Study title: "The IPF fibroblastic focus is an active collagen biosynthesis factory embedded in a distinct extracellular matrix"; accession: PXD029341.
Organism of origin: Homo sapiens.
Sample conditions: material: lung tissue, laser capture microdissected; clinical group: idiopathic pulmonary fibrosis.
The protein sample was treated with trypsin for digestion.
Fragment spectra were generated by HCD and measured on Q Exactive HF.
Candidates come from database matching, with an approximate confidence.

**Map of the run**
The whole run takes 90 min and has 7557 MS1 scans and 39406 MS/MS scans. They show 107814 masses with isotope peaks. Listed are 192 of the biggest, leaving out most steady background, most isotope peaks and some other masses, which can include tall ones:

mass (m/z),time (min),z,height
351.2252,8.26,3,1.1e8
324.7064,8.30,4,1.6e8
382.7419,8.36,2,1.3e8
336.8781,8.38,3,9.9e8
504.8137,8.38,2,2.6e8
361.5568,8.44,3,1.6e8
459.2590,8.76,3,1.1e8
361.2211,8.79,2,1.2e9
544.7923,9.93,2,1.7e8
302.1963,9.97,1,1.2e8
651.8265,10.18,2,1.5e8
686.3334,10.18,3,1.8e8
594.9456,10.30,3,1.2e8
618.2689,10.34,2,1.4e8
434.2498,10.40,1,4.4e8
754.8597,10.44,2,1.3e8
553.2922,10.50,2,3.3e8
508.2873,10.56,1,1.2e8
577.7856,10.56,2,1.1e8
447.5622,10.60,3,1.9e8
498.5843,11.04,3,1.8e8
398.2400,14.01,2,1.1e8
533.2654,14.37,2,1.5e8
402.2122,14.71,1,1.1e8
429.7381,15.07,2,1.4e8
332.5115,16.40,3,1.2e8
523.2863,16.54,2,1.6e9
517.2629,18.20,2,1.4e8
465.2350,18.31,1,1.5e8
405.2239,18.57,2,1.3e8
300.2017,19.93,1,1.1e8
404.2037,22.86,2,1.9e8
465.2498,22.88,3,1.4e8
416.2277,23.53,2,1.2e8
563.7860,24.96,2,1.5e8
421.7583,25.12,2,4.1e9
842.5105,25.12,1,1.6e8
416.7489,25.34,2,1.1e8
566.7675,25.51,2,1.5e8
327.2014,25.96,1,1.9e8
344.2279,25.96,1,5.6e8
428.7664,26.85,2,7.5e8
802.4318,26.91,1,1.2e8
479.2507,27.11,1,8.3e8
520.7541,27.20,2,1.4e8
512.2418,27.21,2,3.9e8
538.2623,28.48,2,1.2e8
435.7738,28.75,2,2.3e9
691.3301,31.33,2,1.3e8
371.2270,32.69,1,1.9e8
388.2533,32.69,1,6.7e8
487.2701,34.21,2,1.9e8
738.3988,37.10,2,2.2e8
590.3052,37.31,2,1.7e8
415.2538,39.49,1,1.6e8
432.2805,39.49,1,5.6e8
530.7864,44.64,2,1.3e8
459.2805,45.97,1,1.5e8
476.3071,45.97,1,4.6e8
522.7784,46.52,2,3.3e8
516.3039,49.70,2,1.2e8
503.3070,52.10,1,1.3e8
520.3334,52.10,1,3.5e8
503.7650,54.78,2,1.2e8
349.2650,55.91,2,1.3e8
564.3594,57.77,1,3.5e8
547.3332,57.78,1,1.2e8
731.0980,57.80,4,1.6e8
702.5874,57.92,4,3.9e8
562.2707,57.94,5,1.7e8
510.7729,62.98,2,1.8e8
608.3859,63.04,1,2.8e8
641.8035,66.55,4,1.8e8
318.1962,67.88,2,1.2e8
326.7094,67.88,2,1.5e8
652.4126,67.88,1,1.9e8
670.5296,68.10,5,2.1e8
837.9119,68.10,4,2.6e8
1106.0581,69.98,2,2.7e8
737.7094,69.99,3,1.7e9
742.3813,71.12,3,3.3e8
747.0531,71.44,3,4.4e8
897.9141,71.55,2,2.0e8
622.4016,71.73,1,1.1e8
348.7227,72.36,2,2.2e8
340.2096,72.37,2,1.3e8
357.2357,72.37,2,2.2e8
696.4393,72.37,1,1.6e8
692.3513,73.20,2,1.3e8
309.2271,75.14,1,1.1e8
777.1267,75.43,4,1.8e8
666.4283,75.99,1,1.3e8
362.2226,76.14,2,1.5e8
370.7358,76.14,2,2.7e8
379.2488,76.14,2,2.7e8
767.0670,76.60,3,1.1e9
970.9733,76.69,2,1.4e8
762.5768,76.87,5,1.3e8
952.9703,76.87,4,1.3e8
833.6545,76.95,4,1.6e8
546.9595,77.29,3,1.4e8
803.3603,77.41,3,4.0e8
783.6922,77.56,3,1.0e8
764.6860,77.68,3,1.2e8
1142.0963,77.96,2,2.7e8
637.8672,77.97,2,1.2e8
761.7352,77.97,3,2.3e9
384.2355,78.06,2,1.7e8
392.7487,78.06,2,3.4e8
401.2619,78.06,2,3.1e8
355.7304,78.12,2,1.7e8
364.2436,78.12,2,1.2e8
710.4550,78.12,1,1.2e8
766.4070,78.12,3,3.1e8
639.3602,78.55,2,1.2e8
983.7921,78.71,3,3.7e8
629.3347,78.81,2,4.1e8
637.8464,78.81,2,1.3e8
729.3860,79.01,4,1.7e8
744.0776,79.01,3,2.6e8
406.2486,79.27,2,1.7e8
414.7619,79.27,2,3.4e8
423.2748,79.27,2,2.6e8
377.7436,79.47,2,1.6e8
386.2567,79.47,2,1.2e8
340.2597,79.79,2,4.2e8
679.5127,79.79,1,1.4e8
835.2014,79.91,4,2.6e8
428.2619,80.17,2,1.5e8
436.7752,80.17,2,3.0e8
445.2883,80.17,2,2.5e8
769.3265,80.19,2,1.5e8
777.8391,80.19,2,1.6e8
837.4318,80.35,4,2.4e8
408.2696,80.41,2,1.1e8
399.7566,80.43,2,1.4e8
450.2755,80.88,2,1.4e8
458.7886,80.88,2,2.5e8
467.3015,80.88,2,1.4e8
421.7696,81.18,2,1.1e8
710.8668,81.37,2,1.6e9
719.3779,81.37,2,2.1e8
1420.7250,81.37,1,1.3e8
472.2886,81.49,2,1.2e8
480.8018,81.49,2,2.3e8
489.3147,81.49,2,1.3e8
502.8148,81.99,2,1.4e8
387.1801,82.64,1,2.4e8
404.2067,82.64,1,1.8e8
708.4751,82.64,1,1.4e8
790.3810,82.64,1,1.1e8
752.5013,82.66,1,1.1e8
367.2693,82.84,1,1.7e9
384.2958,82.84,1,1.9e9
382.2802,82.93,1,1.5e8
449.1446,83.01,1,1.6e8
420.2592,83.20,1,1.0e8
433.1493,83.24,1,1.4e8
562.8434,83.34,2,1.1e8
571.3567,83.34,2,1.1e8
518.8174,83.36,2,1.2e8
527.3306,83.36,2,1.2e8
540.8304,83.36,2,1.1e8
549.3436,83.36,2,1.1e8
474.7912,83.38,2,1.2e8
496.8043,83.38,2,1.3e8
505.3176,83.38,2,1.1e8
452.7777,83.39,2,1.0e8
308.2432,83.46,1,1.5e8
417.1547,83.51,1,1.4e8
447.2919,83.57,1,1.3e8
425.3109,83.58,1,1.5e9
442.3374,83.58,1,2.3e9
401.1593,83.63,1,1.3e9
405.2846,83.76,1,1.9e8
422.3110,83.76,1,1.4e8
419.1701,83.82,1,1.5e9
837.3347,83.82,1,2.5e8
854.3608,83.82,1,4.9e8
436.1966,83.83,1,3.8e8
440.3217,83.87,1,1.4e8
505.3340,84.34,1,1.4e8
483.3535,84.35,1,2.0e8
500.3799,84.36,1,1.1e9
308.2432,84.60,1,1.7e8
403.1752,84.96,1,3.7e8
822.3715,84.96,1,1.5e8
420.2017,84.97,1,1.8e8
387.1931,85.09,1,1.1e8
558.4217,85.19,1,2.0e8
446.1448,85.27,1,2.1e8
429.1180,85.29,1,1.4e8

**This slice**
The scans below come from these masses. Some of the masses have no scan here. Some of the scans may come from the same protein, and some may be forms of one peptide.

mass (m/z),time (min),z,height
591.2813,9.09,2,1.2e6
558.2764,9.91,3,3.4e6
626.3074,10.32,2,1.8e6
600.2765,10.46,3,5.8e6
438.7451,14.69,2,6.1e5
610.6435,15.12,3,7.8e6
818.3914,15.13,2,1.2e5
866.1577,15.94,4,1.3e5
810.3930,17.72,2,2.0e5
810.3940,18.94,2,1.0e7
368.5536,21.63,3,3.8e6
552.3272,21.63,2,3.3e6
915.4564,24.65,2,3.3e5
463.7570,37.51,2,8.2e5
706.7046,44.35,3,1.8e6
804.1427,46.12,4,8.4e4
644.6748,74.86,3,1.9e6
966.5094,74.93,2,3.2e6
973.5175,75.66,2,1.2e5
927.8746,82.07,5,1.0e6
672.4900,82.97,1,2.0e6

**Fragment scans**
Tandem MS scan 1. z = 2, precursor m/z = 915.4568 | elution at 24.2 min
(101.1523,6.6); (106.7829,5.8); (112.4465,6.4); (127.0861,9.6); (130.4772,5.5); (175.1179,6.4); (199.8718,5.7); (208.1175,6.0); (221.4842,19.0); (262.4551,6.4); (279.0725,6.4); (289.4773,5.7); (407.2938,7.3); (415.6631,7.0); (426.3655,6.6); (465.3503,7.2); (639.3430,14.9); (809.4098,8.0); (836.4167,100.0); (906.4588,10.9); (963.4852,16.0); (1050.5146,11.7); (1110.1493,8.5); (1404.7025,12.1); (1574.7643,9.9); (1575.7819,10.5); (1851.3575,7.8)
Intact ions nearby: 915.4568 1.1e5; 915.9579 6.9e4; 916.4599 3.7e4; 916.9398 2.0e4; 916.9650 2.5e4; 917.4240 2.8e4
Best hit: TGPP[+15.9949]GPSGISGPP[+15.9949]GPP[+15.9949]GPAGK [0.35]
Protein: Collagen alpha-2(I) chain (COL1A2, P08123), if the peptide is right
Fragment matches: {"y_19++": 836.42, "y_11+": 963.49, "y_7+": 639.34, "y_16+": 1404.70, "y_12+": 1050.51, "y_10+": 906.46, "y_18+": 1574.76, "y_9+": 809.41}

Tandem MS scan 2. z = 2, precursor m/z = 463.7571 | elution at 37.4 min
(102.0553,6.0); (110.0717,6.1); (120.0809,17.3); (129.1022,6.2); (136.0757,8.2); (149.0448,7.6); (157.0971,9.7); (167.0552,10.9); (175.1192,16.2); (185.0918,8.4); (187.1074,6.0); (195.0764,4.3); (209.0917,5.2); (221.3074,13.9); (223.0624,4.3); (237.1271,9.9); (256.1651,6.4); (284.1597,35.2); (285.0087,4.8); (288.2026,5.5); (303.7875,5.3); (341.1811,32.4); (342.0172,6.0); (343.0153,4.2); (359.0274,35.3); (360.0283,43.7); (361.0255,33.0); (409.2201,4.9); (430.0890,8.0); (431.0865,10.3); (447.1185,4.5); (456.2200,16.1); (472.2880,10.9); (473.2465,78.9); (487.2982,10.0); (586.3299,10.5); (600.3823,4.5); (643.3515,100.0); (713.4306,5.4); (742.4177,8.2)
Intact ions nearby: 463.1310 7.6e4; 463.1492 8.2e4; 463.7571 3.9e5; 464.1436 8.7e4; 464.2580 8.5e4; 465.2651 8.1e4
Best hit: none found

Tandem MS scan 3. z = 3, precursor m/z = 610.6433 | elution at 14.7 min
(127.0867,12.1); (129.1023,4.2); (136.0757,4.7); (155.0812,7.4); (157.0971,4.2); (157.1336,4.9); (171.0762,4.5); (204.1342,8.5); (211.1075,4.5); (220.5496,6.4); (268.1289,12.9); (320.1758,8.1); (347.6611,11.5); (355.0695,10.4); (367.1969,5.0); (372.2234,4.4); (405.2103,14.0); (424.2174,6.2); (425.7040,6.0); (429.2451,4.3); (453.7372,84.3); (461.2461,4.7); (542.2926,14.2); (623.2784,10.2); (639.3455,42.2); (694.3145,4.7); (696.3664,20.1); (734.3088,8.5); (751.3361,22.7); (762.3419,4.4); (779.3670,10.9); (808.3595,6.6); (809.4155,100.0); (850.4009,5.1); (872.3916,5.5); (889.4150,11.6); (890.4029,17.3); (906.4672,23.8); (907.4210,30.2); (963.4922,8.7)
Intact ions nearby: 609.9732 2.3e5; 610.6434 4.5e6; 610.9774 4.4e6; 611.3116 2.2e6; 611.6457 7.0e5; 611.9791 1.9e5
Best hit: TGPP[+15.9949]GPSGISGPP[+15.9949]GPP[+15.9949]GPAGK [0.35]
Protein: Collagen alpha-2(I) chain (COL1A2, P08123), if the peptide is right
Fragment matches: {"y_9+": 809.42, "y_10++": 453.74, "y_7+": 639.35, "y_10+": 906.47, "y_8+": 696.37, "y_6+": 542.29, "y_9++": 405.21, "internal-GPP[+15.9949]": 268.13, "internal-GP-CO": 127.09, "y_11+": 963.49, "y_2+": 204.13, "y_7++": 320.18, "internal-GP": 155.08, "internal-PP[+15.9949]": 211.11, "internal-P[+15.9949]G": 171.08, "y_4+": 372.22, "y_5+": 429.25, "y_1-H2O+": 129.10}

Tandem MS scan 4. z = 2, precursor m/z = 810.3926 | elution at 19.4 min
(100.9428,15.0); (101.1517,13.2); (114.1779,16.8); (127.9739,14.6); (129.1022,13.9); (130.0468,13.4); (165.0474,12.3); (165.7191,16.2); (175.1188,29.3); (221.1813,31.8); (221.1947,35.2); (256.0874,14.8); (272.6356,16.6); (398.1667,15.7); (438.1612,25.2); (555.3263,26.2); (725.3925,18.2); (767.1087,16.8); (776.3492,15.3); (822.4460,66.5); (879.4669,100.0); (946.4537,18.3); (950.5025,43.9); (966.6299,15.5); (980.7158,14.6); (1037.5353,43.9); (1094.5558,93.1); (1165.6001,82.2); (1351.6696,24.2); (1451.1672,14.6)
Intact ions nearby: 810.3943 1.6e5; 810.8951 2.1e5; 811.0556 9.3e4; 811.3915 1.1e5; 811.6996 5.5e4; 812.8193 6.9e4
Best hit: GPNGEAGSAGPP[+15.9949]GPP[+15.9949]GLR [0.70]
Protein: Collagen alpha-2(I) chain (COL1A2, P08123), if the peptide is right
Fragment matches: {"y_9+": 879.47, "y_12+": 1094.56, "y_13+": 1165.60, "y_8+": 822.45, "y_10+": 950.50, "y_11+": 1037.54, "y_1+": 175.12, "y_5+": 555.33, "b_5-NH3+": 438.16, "y_15+": 1351.67, "y_7+": 725.39, "internal-PNGE": 398.17}

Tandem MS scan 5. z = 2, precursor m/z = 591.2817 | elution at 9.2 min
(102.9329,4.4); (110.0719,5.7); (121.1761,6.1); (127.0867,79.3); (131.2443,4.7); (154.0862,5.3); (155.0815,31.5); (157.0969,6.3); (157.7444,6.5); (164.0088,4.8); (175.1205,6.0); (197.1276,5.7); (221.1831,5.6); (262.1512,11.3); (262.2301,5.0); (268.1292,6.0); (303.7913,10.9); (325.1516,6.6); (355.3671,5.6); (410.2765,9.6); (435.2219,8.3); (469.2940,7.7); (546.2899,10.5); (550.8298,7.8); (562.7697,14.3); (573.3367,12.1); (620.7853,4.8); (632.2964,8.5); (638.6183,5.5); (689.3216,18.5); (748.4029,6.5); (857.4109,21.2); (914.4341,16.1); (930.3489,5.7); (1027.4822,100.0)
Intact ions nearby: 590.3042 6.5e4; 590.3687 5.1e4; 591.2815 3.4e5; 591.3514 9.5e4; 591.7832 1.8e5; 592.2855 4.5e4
Best hit: GPP[+15.9949]GP[+15.9949]QGDP[+15.9949]GVR [0.40]
Protein: Collagen alpha-1(VII) chain (COL7A1, Q02388), if the peptide is right
Fragment matches: {"y_10+": 1027.48, "a_2+": 127.09, "b_2+": 155.08, "y_8+": 857.41, "y_9+": 914.43, "y_11++": 562.77, "b_4+": 325.15, "internal-GV": 157.10, "y_1+": 175.12, "b_3+": 268.13}

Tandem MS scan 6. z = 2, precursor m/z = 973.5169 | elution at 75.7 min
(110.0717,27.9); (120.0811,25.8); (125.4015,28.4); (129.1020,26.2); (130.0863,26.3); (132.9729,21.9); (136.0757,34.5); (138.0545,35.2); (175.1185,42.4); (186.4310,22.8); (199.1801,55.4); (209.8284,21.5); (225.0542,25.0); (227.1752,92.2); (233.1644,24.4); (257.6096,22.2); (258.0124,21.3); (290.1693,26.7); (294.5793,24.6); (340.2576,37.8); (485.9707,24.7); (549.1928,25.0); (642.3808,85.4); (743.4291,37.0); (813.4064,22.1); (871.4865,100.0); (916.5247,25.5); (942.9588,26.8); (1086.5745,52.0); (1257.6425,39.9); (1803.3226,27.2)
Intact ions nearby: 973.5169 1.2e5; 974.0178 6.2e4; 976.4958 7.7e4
Best hit: LLLFSDGNSQGATPAAIE[+14.0157]K [0.35]
Protein: Collagen alpha-1(VI) chain (COL6A1, P12109), if the peptide is right
Fragment matches: {"y_9+": 871.49, "b_2+": 227.18, "y_6+": 642.38, "a_2+": 199.18, "y_11+": 1086.57, "y_13+": 1257.64, "b_3+": 340.26, "y_7+": 743.43, "y_2+": 290.17, "y_1-NH3+": 130.09, "y_1-H2O+": 129.10, "immonium F": 120.08}

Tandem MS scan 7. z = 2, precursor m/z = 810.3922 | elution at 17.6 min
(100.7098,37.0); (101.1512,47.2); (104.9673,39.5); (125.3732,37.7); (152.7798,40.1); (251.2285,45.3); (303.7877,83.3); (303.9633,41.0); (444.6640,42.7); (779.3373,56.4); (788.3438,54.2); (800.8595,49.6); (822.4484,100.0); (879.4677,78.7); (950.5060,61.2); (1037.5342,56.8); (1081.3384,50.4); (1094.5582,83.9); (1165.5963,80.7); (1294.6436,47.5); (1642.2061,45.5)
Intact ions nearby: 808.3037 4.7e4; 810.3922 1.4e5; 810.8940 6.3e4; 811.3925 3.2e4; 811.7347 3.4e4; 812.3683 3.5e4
Best hit: GPNGEAGSAGPP[+15.9949]GPP[+15.9949]GLR [0.30]
Protein: Collagen alpha-2(I) chain (COL1A2, P08123), if the peptide is right
Fragment matches: {"y_8+": 822.45, "y_12+": 1094.56, "y_13+": 1165.60, "y_9+": 879.47, "y_10+": 950.51, "y_11+": 1037.53, "y_14+": 1294.64}

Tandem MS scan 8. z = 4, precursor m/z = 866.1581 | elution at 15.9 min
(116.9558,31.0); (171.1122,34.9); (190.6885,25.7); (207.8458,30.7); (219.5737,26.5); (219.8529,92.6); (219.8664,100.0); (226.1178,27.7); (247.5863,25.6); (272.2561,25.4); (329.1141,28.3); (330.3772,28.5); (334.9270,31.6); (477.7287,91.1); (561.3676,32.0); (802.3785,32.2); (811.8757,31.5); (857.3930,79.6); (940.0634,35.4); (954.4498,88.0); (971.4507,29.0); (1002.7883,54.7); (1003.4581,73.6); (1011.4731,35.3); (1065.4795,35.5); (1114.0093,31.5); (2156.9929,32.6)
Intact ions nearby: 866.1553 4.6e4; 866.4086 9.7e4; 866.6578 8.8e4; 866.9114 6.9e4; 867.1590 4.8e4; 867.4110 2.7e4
Best hit: GLVGEP[+15.9949]GP[+15.9949]AGSKGESGNKGEP[+15.9949]GSAGPQGPPGPSGEEGK [0.15] / GLVGEP[+15.9949]GPAGSKGESGNKGEP[+15.9949]GSAGP[+15.9949]QGPPGPSGEEGK [0.15]
Too few site-determining ions to place the modification firmly.
Protein: Collagen alpha-2(I) chain (COL1A2, P08123), if the peptide is right
Fragment matches (top candidate): {"y_10++": 477.73, "b_11+": 954.45, "y_9+": 857.39, "y_33+++": 1002.79, "y_11+": 1011.47, "b_2+": 171.11, "internal-AGP": 226.12}

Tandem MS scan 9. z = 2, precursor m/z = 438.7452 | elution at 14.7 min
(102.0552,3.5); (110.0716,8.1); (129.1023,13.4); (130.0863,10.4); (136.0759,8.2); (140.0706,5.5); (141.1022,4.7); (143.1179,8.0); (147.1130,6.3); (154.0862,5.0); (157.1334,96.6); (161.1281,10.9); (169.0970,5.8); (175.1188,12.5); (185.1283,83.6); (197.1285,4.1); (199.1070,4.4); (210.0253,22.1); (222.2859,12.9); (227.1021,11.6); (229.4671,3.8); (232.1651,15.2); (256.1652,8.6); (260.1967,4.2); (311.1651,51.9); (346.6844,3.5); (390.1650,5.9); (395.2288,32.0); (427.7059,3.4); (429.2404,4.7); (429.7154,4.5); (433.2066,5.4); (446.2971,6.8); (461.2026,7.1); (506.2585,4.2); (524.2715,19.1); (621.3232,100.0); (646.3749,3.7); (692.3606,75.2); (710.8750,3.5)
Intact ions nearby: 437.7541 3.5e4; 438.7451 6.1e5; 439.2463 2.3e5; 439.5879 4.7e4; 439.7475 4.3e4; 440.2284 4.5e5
Best hit: none found

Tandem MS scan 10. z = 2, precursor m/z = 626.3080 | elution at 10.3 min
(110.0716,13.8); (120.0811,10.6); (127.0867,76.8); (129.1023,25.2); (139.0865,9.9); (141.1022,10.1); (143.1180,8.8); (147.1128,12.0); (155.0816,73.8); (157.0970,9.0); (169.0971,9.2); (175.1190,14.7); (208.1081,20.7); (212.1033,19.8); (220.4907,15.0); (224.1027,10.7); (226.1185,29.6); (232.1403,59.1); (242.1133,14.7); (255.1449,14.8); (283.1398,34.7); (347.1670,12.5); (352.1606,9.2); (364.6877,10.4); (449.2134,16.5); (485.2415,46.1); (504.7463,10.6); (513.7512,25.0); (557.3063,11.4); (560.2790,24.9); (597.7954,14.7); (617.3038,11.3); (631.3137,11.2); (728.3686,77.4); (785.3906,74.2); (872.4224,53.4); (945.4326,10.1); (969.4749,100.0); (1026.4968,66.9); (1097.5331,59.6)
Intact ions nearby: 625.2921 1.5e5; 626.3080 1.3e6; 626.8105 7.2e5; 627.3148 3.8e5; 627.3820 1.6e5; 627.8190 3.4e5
Best hit: GPAGPSGPAGK[+27.9949]DGR [0.85]
Protein: Collagen alpha-2(I) chain (COL1A2, P08123)
Fragment matches: {"y_10+": 969.47, "y_7+": 728.37, "a_2+": 127.09, "y_8+": 785.39, "b_2+": 155.08, "y_11+": 1026.50, "y_12+": 1097.53, "y_2+": 232.14, "y_9+": 872.42, "y_10++": 485.24, "b_4+": 283.14, "b_3+": 226.12, "y_11++": 513.75, "y_5+": 560.28, "b_3-H2O+": 208.11, "b_6-H2O+": 449.21, "a_4+": 255.14, "y_1+": 175.12, "internal-GPS": 242.11, "y_13++": 597.80, "y_3+": 347.17, "prec-H2O++": 617.30, "y_6+": 631.31, "internal-GPS-H2O": 224.10, "y_11-H2O++": 504.75, "y_7++": 364.69, "internal-PA-CO": 141.10, "internal-PA": 169.10}

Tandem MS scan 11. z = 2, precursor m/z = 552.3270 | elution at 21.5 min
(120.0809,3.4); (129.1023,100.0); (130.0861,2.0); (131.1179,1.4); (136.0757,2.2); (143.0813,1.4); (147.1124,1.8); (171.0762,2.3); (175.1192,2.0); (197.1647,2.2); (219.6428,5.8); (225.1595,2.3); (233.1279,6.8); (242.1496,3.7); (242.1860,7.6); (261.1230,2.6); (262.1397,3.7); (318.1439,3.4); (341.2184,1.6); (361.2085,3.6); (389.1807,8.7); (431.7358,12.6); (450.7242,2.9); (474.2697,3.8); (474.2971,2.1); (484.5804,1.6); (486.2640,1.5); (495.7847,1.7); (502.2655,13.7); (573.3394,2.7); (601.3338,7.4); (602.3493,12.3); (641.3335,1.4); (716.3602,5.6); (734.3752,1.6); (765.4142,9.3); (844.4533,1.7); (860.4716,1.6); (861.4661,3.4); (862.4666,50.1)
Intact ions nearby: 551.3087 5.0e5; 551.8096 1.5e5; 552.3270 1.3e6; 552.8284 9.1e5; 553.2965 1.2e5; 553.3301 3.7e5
Best hit: LKPYGALVDK [0.99]
Protein: Collagen alpha-1(VI) chain (COL6A1, P12109)
Fragment matches: {"y_1-H2O+": 129.10, "y_8+": 862.47, "internal-PYGAL": 502.27, "y_8++": 431.74, "y_6+": 602.35, "y_7+": 765.41, "internal-PYGA": 389.18, "b_2+": 242.19, "internal-PYGALV": 601.33, "internal-GAL": 242.15, "y_2+": 262.14, "y_3+": 361.21, "internal-PYG": 318.14, "b_2-NH3+": 225.16, "immonium Y": 136.08, "y_4+": 474.30, "y_1-NH3+": 130.09, "y_1+": 147.11, "y_8-H2O+": 844.45, "y_9++": 495.78, "internal-GALV": 341.22}

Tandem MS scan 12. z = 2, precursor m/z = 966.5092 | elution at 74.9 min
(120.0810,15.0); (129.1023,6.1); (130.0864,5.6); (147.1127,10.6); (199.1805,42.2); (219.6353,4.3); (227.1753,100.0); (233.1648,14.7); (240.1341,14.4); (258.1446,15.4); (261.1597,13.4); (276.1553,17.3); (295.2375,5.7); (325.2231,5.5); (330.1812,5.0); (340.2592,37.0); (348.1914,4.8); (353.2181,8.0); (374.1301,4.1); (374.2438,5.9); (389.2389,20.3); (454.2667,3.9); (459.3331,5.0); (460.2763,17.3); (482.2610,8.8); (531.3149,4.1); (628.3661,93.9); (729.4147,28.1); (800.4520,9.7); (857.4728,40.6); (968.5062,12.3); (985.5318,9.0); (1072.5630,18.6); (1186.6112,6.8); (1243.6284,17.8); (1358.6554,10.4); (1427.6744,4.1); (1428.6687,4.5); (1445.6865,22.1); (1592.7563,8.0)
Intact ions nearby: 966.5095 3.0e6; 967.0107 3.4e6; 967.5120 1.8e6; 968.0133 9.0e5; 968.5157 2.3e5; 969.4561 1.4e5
Best hit: LLLFSDGNSQGATPAAIEK [0.99]
Protein: Collagen alpha-1(VI) chain (COL6A1, P12109)
Fragment matches: {"b_2+": 227.18, "y_6+": 628.37, "a_2+": 199.18, "y_9+": 857.47, "b_3+": 340.26, "y_7+": 729.41, "y_15+": 1445.69, "y_3+": 389.24, "y_11+": 1072.56, "y_13+": 1243.63, "y_2+": 276.16, "y_4+": 460.28, "y_2-H2O+": 258.14, "immonium F": 120.08, "internal-LF-CO": 233.16, "internal-PAA": 240.13, "internal-LF": 261.16, "y_10-NH3+": 968.51, "y_1+": 147.11, "y_14+": 1358.66, "y_8+": 800.45, "y_10+": 985.53, "internal-PAAIE": 482.26, "internal-PAAI": 353.22, "y_16+": 1592.76, "y_12+": 1186.61, "y_1-H2O+": 129.10, "internal-LLF": 374.24, "y_1-NH3+": 130.09, "internal-LFS-H2O": 330.18, "internal-LFS": 348.19, "y_15-NH3+": 1428.67, "y_15-H2O+": 1427.67, "internal-SDGN": 374.13, "y_5+": 531.31}

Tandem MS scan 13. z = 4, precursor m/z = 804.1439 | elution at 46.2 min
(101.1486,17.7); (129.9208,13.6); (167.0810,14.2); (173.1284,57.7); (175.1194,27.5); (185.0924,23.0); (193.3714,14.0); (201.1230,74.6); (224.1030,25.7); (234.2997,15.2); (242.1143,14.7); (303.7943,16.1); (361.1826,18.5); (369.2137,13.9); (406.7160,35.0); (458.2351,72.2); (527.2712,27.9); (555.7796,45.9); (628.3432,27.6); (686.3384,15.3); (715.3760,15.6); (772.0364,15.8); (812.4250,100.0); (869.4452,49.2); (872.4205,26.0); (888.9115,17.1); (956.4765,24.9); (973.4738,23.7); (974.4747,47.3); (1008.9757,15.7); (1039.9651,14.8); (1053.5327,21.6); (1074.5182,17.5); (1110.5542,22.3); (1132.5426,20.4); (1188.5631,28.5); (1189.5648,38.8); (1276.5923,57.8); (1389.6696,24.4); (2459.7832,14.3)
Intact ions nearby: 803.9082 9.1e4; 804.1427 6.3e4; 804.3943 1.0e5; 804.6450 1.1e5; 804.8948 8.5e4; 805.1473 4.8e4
Best hit: GPSGP[+15.9949]P[+15.9949]GPDGNKGEP[+15.9949]GVVGAVGTAGPSGPSGLPGER [0.20] / GPSGPP[+15.9949]GP[+15.9949]DGNKGEP[+15.9949]GVVGAVGTAGPSGPSGLPGER [0.20]
Too few site-determining ions to place the modification firmly.
Protein: Collagen alpha-2(I) chain (COL1A2, P08123), if the peptide is right
Fragment matches (top candidate): {"y_8+": 812.43, "y_4+": 458.24, "y_9+": 869.45, "y_12++": 555.78, "y_8++": 406.72, "y_11++": 527.27, "y_6+": 628.34, "y_1+": 175.12, "b_3-H2O+": 224.10, "y_10+": 956.48, "internal-PS": 185.09, "y_12+": 1110.55, "y_11+": 1053.53, "y_3+": 361.18, "y_7+": 715.38, "b_3+": 242.11, "internal-PS-H2O": 167.08, "internal-P[+15.9949]GVV": 369.21}

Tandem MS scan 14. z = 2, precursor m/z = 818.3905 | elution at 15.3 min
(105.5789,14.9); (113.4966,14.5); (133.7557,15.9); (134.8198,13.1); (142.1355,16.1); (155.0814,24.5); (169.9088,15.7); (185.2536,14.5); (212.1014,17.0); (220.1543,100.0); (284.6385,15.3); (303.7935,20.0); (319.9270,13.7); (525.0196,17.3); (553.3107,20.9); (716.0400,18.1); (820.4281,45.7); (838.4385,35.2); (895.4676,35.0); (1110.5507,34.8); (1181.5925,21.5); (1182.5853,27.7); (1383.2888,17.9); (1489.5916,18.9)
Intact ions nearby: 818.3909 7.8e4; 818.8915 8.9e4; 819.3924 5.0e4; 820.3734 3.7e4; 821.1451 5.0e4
Best hit: GPNGEAGSAGPP[+15.9949]GP[+15.9949]P[+15.9949]GLR [0.20] / GPNGEAGSAGP[+15.9949]P[+15.9949]GPP[+15.9949]GLR [0.20]
Too few site-determining ions to place the modification firmly.
Protein: Collagen alpha-2(I) chain (COL1A2, P08123), if the peptide is right
Fragment matches (top candidate): {"y_8+": 838.44, "y_9+": 895.47, "y_12+": 1110.55, "b_2+": 155.08, "y_13+": 1181.59}

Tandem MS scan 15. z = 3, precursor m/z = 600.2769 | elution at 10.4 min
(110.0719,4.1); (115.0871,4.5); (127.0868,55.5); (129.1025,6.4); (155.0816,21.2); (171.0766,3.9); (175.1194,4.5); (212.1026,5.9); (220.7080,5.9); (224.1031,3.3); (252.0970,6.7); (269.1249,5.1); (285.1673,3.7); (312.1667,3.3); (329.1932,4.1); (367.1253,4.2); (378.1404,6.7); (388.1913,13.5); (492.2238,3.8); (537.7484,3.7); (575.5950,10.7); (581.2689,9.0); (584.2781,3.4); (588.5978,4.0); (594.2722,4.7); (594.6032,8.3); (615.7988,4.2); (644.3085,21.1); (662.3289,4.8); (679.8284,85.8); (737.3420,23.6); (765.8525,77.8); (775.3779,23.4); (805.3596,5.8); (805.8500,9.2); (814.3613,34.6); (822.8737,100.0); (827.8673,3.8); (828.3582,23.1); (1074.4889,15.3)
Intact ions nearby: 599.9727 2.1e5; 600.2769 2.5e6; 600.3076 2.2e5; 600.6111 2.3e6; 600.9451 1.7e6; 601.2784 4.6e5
Best hit: GPNGDAGRP[+15.9949]GEP[+15.9949]GLM[+15.9949]GP[+15.9949]R [0.70]
Protein: Collagen alpha-2(I) chain (COL1A2, P08123), if the peptide is right
Fragment matches: {"y_16++": 822.87, "y_13++": 679.83, "y_15++": 765.85, "a_2+": 127.09, "y_16-NH3++": 814.36, "y_14++": 737.34, "y_7+": 775.38, "b_2+": 155.08, "y_12++": 644.31, "y_10+": 1074.49, "y_7++": 388.19, "y_17+++": 581.27, "prec-NH3+++": 594.60, "b_3-NH3+": 252.10, "internal-PN": 212.10, "b_3+": 269.12, "y_6+": 662.33, "prec-H2O+++": 594.27, "y_1+": 175.12, "y_11++": 615.80, "internal-P[+15.9949]G": 171.08, "y_4+": 492.22, "internal-AGR": 285.17, "y_10++": 537.75}

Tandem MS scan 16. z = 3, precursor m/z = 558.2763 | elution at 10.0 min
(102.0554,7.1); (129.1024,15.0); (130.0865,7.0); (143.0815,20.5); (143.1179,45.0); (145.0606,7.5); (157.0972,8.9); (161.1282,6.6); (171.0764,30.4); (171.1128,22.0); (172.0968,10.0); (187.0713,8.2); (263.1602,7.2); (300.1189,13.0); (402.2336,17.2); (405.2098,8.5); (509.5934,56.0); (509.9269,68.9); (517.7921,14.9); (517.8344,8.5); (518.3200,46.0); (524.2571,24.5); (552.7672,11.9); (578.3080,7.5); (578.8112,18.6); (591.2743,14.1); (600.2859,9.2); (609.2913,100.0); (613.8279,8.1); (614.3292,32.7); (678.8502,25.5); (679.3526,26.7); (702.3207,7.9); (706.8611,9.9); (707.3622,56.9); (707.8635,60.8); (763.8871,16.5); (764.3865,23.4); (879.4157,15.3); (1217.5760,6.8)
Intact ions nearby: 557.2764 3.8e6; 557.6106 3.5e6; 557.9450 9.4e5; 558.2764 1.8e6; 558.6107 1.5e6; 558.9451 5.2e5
Best hit: GLVGEP[+15.9949]GP[+15.9949]AGSKGESGNK [0.40]
Protein: Collagen alpha-2(I) chain (COL1A2, P08123), if the peptide is right
Fragment matches: {"y_13++": 609.29, "a_2+": 143.12, "y_11++": 524.26, "b_2+": 171.11, "y_1-H2O+": 129.10, "y_6+": 591.27, "internal-GEP[+15.9949]": 300.12, "y_12++": 552.77, "y_13-H2O++": 600.29, "y_4+": 405.21, "y_15++": 702.32, "immonium E": 102.06, "y_1-NH3+": 130.09, "y_13+": 1217.58}

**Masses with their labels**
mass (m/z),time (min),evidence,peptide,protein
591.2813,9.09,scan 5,GPP[+15.9949]GP[+15.9949]QGDP[+15.9949]GVR (only a guess),"COL7A1, if the peptide is right"
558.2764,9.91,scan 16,GLVGEP[+15.9949]GP[+15.9949]AGSKGESGNK (only a guess),"COL1A2, if the peptide is right"
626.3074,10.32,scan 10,GPAGPSGPAGK[+27.9949]DGR,COL1A2
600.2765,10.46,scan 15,GPNGDAGRP[+15.9949]GEP[+15.9949]GLM[+15.9949]GP[+15.9949]R (uncertain),"COL1A2, if the peptide is right"
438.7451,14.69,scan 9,unknown,-
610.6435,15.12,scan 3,TGPP[+15.9949]GPSGISGPP[+15.9949]GPP[+15.9949]GPAGK (only a guess),"COL1A2, if the peptide is right"
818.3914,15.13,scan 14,GPNGEAGSAGPP[+15.9949]GP[+15.9949]P[+15.9949]GLR (only a guess),"COL1A2, if the peptide is right"
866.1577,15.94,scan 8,GLVGEP[+15.9949]GP[+15.9949]AGSKGESGNKGEP[+15.9949]GSAGPQGPPGPSGEEGK (only a guess),"COL1A2, if the peptide is right"
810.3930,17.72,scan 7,GPNGEAGSAGPP[+15.9949]GPP[+15.9949]GLR (only a guess),"COL1A2, if the peptide is right"
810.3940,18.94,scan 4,GPNGEAGSAGPP[+15.9949]GPP[+15.9949]GLR (uncertain),"COL1A2, if the peptide is right"
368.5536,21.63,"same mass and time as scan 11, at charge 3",LKPYGALVDK,COL6A1
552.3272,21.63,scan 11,LKPYGALVDK,COL6A1
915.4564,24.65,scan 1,TGPP[+15.9949]GPSGISGPP[+15.9949]GPP[+15.9949]GPAGK (only a guess),"COL1A2, if the peptide is right"
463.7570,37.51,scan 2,unknown,-
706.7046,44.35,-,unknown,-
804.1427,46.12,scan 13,GPSGP[+15.9949]P[+15.9949]GPDGNKGEP[+15.9949]GVVGAVGTAGPSGPSGLPGER (only a guess),"COL1A2, if the peptide is right"
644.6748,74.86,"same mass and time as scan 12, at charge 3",LLLFSDGNSQGATPAAIEK,COL6A1
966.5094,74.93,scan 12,LLLFSDGNSQGATPAAIEK,COL6A1
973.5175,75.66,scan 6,LLLFSDGNSQGATPAAIE[+14.0157]K (only a guess),"COL6A1, if the peptide is right"
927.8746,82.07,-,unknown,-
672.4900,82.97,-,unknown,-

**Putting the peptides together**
- Scans 11 and 12: 2 peptides of Collagen alpha-1(VI) chain (COL6A1, P12109). These scans cover residues 52-61 and 939-957 of its 1028 residues. Scan 6 may belong here too.